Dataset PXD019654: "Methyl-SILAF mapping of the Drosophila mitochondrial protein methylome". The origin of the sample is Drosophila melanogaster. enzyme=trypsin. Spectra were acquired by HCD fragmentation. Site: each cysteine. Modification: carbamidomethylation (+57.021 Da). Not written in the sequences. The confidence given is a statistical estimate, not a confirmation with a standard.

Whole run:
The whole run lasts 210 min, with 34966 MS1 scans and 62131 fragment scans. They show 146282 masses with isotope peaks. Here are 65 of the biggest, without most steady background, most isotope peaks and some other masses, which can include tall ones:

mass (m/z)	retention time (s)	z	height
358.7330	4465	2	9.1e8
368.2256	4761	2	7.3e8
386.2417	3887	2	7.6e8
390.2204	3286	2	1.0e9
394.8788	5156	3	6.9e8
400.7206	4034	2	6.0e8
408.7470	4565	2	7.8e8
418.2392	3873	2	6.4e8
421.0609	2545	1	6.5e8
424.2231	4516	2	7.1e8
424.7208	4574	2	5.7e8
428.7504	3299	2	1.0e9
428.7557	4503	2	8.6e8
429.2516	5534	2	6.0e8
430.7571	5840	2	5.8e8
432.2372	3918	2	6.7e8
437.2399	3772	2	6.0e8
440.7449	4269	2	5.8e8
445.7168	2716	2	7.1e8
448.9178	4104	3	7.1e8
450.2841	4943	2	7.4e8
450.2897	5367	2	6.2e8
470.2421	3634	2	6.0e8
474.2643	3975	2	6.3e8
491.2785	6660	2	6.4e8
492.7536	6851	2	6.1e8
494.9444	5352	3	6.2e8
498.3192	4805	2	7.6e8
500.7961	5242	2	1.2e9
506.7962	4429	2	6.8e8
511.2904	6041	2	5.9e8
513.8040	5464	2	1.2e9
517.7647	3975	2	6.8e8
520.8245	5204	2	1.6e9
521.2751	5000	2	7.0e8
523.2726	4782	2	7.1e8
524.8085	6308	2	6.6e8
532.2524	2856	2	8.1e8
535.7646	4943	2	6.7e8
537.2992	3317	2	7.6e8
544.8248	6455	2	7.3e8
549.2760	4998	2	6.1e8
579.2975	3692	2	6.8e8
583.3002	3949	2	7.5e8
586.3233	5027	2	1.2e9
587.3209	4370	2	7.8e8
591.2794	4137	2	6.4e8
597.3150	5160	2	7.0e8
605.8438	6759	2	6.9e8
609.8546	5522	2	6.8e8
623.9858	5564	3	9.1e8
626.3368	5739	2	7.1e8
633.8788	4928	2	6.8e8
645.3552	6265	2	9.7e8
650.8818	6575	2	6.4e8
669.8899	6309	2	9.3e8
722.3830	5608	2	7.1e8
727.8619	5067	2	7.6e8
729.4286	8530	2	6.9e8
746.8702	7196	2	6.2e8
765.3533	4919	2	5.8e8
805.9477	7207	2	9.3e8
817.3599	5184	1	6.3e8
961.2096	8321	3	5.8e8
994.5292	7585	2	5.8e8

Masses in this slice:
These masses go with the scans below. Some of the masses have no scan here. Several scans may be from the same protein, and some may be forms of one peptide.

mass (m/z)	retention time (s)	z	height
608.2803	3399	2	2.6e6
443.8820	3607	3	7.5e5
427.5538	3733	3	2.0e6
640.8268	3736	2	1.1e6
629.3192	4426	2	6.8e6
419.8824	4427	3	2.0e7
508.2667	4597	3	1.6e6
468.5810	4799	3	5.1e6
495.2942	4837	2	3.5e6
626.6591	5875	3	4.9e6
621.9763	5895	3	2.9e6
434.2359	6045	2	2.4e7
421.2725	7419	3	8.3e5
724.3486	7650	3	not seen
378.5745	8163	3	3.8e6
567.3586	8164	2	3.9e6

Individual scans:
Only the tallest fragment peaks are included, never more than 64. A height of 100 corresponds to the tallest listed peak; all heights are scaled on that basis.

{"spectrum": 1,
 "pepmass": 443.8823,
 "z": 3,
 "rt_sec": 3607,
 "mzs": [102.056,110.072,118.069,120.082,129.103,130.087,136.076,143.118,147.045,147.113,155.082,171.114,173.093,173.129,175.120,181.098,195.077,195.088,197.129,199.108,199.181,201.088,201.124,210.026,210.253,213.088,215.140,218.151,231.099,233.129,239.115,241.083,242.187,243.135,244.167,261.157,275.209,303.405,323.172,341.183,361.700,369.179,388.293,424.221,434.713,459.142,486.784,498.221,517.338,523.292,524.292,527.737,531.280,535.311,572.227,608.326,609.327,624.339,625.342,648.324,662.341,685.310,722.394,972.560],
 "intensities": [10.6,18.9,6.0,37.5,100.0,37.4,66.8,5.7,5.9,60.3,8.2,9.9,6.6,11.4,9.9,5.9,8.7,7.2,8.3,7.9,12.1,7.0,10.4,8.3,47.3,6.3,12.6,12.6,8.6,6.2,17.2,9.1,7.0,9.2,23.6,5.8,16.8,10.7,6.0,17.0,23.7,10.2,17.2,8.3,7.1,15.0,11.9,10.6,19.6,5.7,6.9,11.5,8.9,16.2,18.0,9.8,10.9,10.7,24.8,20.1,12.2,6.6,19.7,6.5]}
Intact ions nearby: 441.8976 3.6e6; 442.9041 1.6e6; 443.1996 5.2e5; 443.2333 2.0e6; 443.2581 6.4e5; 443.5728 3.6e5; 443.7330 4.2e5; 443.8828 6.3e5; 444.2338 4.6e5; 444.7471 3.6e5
Leading candidate: not identified

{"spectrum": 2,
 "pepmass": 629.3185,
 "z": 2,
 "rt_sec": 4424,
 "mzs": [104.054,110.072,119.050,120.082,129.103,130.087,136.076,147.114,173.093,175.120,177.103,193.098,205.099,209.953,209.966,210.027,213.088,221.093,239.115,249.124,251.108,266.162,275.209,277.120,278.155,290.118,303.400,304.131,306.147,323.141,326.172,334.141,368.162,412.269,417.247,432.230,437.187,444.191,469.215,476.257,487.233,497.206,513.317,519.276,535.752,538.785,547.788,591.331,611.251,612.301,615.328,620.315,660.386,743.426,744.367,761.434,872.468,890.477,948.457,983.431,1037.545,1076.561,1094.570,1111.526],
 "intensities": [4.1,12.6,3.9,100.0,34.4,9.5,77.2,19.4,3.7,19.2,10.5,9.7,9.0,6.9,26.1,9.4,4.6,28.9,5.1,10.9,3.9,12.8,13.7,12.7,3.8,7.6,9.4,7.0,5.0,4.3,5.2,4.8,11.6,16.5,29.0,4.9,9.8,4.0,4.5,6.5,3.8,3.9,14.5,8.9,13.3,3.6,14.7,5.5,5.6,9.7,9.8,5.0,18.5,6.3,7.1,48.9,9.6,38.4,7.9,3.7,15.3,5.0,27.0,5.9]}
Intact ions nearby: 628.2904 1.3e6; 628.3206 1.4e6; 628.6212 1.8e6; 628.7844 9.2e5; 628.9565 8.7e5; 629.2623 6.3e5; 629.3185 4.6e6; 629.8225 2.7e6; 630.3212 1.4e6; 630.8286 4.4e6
Leading candidate: YGFETFTHKK
Probability correct: 99%
Not ruled out: none
Matched peaks: 110.072 immonium H, 120.082 immonium F, 129.103 y1-H2O, 130.087 y1-NH3, 136.076 immonium Y, 147.114 y1, 177.103 internal GF-CO, 193.098 a2, 205.099 internal GF, 221.093 b2, 239.115 internal TH, 249.124 internal TF, 266.162 internal HK, 275.209 y2, 277.120 internal FE, 334.141 internal GFE, 368.162 b3, 412.269 y3, 487.233 internal TFTH, 497.206 b4, 513.317 y4, 519.276 y8++, 538.785 y9-H2O++, 547.788 y9++, 620.315 precursor-H2O++, 660.386 y5, 743.426 y6-H2O, 761.434 y6, 872.468 y7-H2O, 890.477 y7, 983.431 b8, 1037.545 y8, 1076.561 y9-H2O, 1094.570 y9, 1111.526 b9

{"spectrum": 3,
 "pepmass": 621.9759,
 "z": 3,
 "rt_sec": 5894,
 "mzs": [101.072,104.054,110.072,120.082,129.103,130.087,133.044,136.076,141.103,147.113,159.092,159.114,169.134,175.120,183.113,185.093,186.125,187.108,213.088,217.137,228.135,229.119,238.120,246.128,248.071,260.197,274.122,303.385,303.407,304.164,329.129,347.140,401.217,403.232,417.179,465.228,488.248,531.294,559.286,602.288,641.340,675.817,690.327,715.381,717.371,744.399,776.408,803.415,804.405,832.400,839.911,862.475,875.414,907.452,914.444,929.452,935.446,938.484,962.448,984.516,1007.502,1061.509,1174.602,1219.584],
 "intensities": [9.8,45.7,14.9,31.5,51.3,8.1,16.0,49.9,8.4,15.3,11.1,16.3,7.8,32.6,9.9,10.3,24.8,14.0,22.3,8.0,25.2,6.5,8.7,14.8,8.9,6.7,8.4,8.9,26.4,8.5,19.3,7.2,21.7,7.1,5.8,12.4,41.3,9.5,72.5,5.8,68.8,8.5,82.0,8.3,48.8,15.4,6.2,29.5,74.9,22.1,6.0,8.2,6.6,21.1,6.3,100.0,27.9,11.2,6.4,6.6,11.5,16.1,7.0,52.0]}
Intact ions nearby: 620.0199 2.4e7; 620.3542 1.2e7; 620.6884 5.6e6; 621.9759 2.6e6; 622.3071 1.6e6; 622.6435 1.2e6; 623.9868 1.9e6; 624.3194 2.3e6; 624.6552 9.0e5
Leading candidate: VSCLGKPDGFLMASPER
Probability correct: 99%
Not ruled out: none
Matched peaks: 104.054 immonium M, 120.082 immonium F, 133.044 immonium C(cam), 159.114 a2, 175.120 y1, 187.108 b2, 304.164 y2, 329.129 b3-H2O, 347.140 b3, 401.217 y3, 417.179 internal PDGF, 488.248 y4, 559.286 y5, 690.327 y6, 803.415 y7, 914.444 b9, 1007.502 y9, 1061.509 b10, 1174.602 b11, 1219.584 y11

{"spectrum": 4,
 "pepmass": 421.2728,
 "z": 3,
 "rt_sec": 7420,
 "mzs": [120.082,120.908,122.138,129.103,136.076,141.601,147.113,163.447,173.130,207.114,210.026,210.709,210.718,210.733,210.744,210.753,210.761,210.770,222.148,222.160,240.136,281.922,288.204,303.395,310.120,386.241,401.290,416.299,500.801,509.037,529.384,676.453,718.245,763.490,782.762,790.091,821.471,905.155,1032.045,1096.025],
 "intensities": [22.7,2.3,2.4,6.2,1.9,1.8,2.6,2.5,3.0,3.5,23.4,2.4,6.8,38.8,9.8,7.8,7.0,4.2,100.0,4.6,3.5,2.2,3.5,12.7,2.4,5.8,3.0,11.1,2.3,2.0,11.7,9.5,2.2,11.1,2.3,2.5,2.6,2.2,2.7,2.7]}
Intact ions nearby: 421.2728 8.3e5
Leading candidate: KGSLLSFLLRK
Probability correct: 99%
Not ruled out: none
Matched peaks: 120.082 immonium F, 129.103 y1-H2O, 147.113 y1, 386.241 b4, 416.299 y3, 529.384 y4, 676.453 y5, 763.490 y6

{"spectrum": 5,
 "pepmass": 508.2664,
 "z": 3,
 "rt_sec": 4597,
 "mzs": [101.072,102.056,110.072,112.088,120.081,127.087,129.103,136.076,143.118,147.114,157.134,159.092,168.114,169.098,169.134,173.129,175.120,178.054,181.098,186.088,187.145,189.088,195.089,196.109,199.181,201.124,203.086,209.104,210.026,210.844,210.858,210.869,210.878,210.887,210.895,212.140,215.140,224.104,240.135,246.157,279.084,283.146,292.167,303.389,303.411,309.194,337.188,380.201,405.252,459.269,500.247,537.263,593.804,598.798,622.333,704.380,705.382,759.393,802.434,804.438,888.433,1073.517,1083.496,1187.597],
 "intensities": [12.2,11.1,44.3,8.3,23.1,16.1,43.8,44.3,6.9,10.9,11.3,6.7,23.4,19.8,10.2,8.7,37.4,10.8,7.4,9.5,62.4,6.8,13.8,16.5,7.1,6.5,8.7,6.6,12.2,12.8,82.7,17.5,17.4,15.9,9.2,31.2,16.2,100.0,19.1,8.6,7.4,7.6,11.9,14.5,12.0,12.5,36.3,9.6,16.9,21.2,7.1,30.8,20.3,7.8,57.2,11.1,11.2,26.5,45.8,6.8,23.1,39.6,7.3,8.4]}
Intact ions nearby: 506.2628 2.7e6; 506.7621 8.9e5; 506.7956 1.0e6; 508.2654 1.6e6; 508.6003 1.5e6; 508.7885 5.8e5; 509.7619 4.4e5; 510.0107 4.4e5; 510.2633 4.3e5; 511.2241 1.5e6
Leading candidate: unidentified

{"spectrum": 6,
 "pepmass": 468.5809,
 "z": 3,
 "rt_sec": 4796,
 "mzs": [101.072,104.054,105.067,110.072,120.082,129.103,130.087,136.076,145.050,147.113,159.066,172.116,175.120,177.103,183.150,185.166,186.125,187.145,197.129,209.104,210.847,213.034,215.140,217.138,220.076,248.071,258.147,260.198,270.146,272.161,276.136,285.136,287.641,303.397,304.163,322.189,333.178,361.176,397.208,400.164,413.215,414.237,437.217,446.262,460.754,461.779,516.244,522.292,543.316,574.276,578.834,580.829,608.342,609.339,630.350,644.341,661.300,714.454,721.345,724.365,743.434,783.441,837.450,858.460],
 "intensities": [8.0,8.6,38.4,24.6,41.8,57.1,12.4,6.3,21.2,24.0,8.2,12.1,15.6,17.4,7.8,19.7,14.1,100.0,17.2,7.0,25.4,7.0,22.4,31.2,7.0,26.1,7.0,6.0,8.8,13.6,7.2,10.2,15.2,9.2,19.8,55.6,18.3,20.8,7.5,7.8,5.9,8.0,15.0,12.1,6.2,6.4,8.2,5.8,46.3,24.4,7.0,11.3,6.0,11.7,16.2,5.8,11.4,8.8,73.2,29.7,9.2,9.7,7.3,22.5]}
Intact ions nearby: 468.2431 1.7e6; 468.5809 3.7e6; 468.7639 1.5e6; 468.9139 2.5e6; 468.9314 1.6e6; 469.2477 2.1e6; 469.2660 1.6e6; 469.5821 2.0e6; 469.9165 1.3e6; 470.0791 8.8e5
Leading candidate: SCLGKDLSPLGEK
Probability correct: 99%
Not ruled out: none
Matched peaks: 129.103 y1-H2O, 130.087 y1-NH3, 147.113 y1, 220.076 a2, 248.071 b2, 258.147 y2-H2O, 272.161 y5++, 333.178 y3, 397.208 internal PLGE, 400.164 b4-H2O, 414.237 internal LGKD, 446.262 y4, 522.292 y10++, 543.316 y5, 578.834 y11++, 630.350 y6, 661.300 b6, 743.434 y7, 858.460 y8

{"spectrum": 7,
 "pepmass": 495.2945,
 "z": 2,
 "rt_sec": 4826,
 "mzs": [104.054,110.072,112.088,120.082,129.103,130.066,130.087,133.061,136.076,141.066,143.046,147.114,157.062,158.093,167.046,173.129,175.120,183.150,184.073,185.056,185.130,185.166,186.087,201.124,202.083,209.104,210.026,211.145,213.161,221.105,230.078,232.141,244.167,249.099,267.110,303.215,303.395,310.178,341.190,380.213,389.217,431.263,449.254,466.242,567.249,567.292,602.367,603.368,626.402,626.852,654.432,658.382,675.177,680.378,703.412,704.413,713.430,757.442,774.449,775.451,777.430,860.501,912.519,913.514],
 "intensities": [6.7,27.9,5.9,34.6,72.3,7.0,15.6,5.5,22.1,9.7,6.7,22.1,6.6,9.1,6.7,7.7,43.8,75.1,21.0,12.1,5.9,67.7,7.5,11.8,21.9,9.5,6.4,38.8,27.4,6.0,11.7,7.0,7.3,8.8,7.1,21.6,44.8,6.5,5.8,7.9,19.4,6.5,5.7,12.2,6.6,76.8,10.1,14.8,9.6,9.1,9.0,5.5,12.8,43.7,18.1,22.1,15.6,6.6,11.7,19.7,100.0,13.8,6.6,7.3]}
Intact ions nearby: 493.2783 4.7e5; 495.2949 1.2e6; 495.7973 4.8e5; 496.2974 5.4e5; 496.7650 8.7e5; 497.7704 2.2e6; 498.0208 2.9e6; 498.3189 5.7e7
Leading candidate: VLPLTYQR
Probability correct: 98%
Not ruled out: none
Matched peaks: 112.088 immonium R-NH3, 136.076 immonium Y, 158.093 y1-NH3, 175.120 y1, 185.166 a2, 213.161 b2, 380.213 y6-H2O++, 389.217 y6++, 466.242 y3, 567.292 y4, 680.378 y5, 777.430 y6

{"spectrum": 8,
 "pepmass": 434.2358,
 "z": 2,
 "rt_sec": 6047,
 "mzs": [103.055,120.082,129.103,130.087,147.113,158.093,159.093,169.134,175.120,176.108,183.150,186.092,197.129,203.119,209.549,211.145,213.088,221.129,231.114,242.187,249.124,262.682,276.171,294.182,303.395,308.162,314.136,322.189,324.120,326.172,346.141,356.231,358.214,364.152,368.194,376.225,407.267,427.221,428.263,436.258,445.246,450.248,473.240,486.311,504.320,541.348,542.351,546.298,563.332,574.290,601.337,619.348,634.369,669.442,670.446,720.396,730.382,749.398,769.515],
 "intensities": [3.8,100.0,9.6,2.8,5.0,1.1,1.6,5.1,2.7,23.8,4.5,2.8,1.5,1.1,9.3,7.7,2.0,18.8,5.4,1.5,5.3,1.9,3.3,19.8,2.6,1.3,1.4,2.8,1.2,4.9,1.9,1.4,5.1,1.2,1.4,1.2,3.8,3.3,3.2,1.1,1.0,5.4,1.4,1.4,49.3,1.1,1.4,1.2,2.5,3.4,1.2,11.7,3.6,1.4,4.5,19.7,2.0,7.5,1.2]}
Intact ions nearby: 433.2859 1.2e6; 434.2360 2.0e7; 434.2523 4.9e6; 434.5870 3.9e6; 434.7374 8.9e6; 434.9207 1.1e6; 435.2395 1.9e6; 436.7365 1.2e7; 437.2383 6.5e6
Leading candidate: FTDPLKF
Probability correct: 65%
Not ruled out: something unlisted (35%)
Matched peaks: 120.082 immonium F, 183.150 internal PL-CO, 211.145 internal PL, 213.088 internal DP, 221.129 a2, 231.114 b2-H2O, 242.187 internal LK, 249.124 b2, 276.171 y2-H2O, 294.182 y2, 314.136 internal TDP, 326.172 internal DPL, 346.141 b3-H2O, 364.152 b3, 407.267 y3, 427.221 internal TDPL, 486.311 y4-H2O, 504.320 y4, 546.298 a5, 574.290 b5, 601.337 y5-H2O, 619.348 y5, 720.396 y6

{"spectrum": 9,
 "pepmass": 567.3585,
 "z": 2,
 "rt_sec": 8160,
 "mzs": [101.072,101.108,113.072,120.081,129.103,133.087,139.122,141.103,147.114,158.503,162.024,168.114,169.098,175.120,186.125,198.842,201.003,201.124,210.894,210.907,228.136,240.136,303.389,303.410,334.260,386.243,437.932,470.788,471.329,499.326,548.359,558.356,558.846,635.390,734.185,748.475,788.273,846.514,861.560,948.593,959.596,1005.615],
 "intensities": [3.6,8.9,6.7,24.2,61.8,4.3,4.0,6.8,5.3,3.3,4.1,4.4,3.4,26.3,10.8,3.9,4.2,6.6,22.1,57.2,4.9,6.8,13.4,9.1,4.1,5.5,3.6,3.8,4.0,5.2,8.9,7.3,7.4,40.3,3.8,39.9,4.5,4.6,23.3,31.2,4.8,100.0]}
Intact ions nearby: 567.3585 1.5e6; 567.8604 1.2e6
Against scan 4, the neutral mass is about 128.09 Da lighter. The peaks in common include scan 4's b4. Shifted by that mass: scan 4's y5 to 548.359 (y4 here), y6 to 635.390 (y5 here).
Leading candidate: KGSLLSFLLR
Probability correct: 99%
Not ruled out: none
Matched peaks: 101.108 a1, 120.081 immonium F, 168.114 b2-H2O, 169.098 b2-NH3, 175.120 y1, 186.125 b2, 201.124 internal SL, 386.243 b4, 471.329 a5, 499.326 b5, 548.359 y4, 558.356 precursor-H2O++, 558.846 precursor-NH3++, 635.390 y5, 748.475 y6, 846.514 b8, 861.560 y7, 948.593 y8, 959.596 b9, 1005.615 y9

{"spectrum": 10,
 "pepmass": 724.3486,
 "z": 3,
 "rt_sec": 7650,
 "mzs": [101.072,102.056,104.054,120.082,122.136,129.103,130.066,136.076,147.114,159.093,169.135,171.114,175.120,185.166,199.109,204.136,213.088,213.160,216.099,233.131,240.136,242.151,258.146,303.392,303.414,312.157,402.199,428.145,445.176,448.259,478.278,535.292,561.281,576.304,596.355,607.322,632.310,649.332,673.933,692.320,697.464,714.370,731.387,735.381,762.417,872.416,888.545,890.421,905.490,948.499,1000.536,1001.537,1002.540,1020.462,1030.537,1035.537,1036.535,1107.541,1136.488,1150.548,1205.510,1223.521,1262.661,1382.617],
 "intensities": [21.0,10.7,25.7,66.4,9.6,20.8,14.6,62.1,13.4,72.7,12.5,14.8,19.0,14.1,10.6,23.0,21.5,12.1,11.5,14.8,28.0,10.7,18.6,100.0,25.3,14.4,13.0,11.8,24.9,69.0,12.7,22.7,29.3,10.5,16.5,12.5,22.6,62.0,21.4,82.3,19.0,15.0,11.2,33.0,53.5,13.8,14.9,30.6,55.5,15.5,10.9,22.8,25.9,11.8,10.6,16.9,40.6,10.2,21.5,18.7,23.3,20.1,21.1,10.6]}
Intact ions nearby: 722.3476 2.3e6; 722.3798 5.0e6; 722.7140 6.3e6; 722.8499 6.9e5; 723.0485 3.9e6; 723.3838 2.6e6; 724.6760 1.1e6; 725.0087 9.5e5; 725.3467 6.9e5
Leading candidate: FRQEMPTMDSWINSPFGK
Probability correct: 90%
Not ruled out: none
Matched peaks: 101.072 immonium Q, 102.056 immonium E, 104.054 immonium M, 120.082 immonium F, 129.103 y1-H2O, 147.114 y1, 159.093 immonium W, 171.114 internal PT-CO, 199.109 internal PT, 204.136 y2, 445.176 internal PTMD, 448.259 y4, 535.292 y5, 561.281 b4, 632.310 y6-NH3, 649.332 y6, 692.320 b5, 762.417 y7, 872.416 b7-H2O, 890.421 b7, 948.499 y8, 1035.537 y9, 1136.488 b9, 1150.548 y10, 1205.510 b10-H2O, 1223.521 b10

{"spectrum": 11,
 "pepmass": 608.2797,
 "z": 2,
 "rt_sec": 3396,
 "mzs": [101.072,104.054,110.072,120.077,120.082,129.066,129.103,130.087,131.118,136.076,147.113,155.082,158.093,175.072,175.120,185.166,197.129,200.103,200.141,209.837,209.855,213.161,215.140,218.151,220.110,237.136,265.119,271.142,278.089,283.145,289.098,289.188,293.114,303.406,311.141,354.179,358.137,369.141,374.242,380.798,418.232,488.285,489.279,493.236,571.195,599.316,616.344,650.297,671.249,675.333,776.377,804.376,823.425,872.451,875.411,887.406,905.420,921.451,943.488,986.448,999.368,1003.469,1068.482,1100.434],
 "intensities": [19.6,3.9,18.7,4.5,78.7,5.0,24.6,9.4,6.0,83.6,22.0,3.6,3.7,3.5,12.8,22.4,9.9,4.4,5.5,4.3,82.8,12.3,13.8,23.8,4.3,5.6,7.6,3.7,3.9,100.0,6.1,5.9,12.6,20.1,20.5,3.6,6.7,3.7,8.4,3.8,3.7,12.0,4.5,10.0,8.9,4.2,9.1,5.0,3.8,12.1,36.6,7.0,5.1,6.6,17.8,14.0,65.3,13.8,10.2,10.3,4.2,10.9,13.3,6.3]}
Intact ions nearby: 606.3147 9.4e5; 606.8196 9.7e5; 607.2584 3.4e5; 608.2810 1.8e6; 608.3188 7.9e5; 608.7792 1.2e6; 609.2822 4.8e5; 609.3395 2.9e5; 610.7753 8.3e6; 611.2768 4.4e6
Leading candidate: FYECQNGVAK
Probability correct: 99%
Not ruled out: none
Matched peaks: 101.072 immonium Q, 120.082 immonium F, 129.103 y1-H2O, 130.087 y1-NH3, 136.076 immonium Y, 147.113 y1, 200.141 y2-H2O, 218.151 y2, 265.119 internal YE-CO, 271.142 internal NGV, 283.145 a2, 289.098 internal CQ, 293.114 internal YE, 311.141 b2, 374.242 y4, 488.285 y5, 599.316 y6-NH3, 616.344 y6, 776.377 y7, 887.406 y8-H2O, 905.420 y8, 1068.482 y9

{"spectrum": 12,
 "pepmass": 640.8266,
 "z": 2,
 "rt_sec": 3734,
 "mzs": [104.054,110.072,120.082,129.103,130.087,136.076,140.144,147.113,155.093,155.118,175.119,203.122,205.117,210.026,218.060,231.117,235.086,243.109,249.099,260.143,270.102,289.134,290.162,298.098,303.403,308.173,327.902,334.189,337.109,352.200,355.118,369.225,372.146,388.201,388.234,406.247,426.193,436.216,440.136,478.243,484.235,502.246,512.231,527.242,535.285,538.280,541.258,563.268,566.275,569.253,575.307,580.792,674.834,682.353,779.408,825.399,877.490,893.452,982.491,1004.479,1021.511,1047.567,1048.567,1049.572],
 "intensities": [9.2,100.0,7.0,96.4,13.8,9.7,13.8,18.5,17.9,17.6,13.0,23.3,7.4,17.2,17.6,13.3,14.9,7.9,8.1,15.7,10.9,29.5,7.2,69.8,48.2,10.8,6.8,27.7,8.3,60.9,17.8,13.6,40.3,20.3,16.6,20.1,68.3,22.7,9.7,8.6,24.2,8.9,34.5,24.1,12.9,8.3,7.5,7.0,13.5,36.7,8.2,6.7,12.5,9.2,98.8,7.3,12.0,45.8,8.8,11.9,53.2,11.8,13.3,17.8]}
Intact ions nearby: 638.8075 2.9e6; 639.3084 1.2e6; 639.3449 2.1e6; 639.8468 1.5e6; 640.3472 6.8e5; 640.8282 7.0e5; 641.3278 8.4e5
Leading candidate: MKQNPFVSSSR
Probability correct: 99%
Not ruled out: none
Matched peaks: 104.054 immonium M, 120.082 immonium F, 175.119 y1, 260.143 b2, 388.201 b3, 436.216 y4, 484.235 b4-H2O, 502.246 b4, 535.285 y5, 575.307 y10++, 682.353 y6, 779.408 y7, 893.452 y8, 1004.479 y9-NH3, 1021.511 y9

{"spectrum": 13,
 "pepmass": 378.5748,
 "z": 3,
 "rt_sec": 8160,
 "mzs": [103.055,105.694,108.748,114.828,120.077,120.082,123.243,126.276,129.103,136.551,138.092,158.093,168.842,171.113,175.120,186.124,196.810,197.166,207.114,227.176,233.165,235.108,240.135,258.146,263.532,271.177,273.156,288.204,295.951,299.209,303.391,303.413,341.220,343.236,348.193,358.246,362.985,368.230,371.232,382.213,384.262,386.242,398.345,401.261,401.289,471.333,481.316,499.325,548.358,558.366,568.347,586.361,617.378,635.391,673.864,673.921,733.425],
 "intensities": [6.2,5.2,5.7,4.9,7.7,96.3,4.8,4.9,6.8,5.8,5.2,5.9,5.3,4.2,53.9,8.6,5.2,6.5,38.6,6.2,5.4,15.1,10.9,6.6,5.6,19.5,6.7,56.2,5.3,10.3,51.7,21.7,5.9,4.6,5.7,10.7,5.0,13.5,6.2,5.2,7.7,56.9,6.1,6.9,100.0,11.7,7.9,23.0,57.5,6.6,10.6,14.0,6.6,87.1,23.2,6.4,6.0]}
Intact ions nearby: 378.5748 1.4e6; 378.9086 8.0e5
Same neutral mass as scan 9, at another charge and at about the same time. The peaks in common include scan 9's b2, b4, b5, y1, y4 and y5.
Leading candidate: KGSLLSFLLR
Probability correct: 99%
Not ruled out: none
Matched peaks: 120.082 immonium F, 158.093 y1-NH3, 175.120 y1, 186.124 b2, 207.114 internal SF-CO, 227.176 internal LL, 235.108 internal SF, 240.135 internal GSL-H2O, 258.146 internal GSL, 271.177 y2-NH3, 273.156 b3, 288.204 y2, 348.193 internal LSF, 358.246 a4, 368.230 b4-H2O, 371.232 internal GSLL, 384.262 y3-NH3, 386.242 b4, 401.289 y3, 471.333 a5, 481.316 b5-H2O, 499.325 b5, 548.358 y4, 558.366 a6, 568.347 b6-H2O, 586.361 b6, 617.378 y5-H2O, 635.391 y5, 733.425 b7

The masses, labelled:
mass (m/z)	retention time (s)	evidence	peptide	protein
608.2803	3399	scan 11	FYECQNGVAK	Muc96D
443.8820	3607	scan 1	no label	-
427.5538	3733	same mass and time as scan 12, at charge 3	MKQNPFVSSSR	RpL26
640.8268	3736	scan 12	MKQNPFVSSSR	RpL26
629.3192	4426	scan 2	YGFETFTHKK	Aldh-III
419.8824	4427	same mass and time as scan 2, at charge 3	YGFETFTHKK	Aldh-III
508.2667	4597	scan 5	no label	-
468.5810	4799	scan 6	SCLGKDLSPLGEK	Aldh-III
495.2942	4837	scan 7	VLPLTYQR	GH15894p (Q9W0X1)
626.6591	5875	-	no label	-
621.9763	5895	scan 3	VSCLGKPDGFLMASPER	Muc96D
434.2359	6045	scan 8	FTDPLKF (uncertain)	-
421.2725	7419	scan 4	KGSLLSFLLRK	Aldh-III
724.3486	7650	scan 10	FRQEMPTMDSWINSPFGK	GH15894p (Q9W0X1)
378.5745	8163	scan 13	KGSLLSFLLR	Aldh-III
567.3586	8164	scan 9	KGSLLSFLLR	Aldh-III

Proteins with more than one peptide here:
- Scans 2, 4, 6, 9 and 13: 4 peptides of Aldehyde dehydrogenase type III, isoform Q (Aldh-III, A0A0C4DHC8). These scans cover residues 483-505 and 518-528 of its 564 residues.
- Scans 3 and 11: 2 peptides of Mucin 96D (Muc96D, Q8IMS9). These scans cover residues 47-56 and 825-841 of its 881 residues.
- Scans 7 and 10: 2 peptides of GH15894p (cg2736, Q9W0X1). These scans cover residues 42-59 and 286-293 of its 507 residues.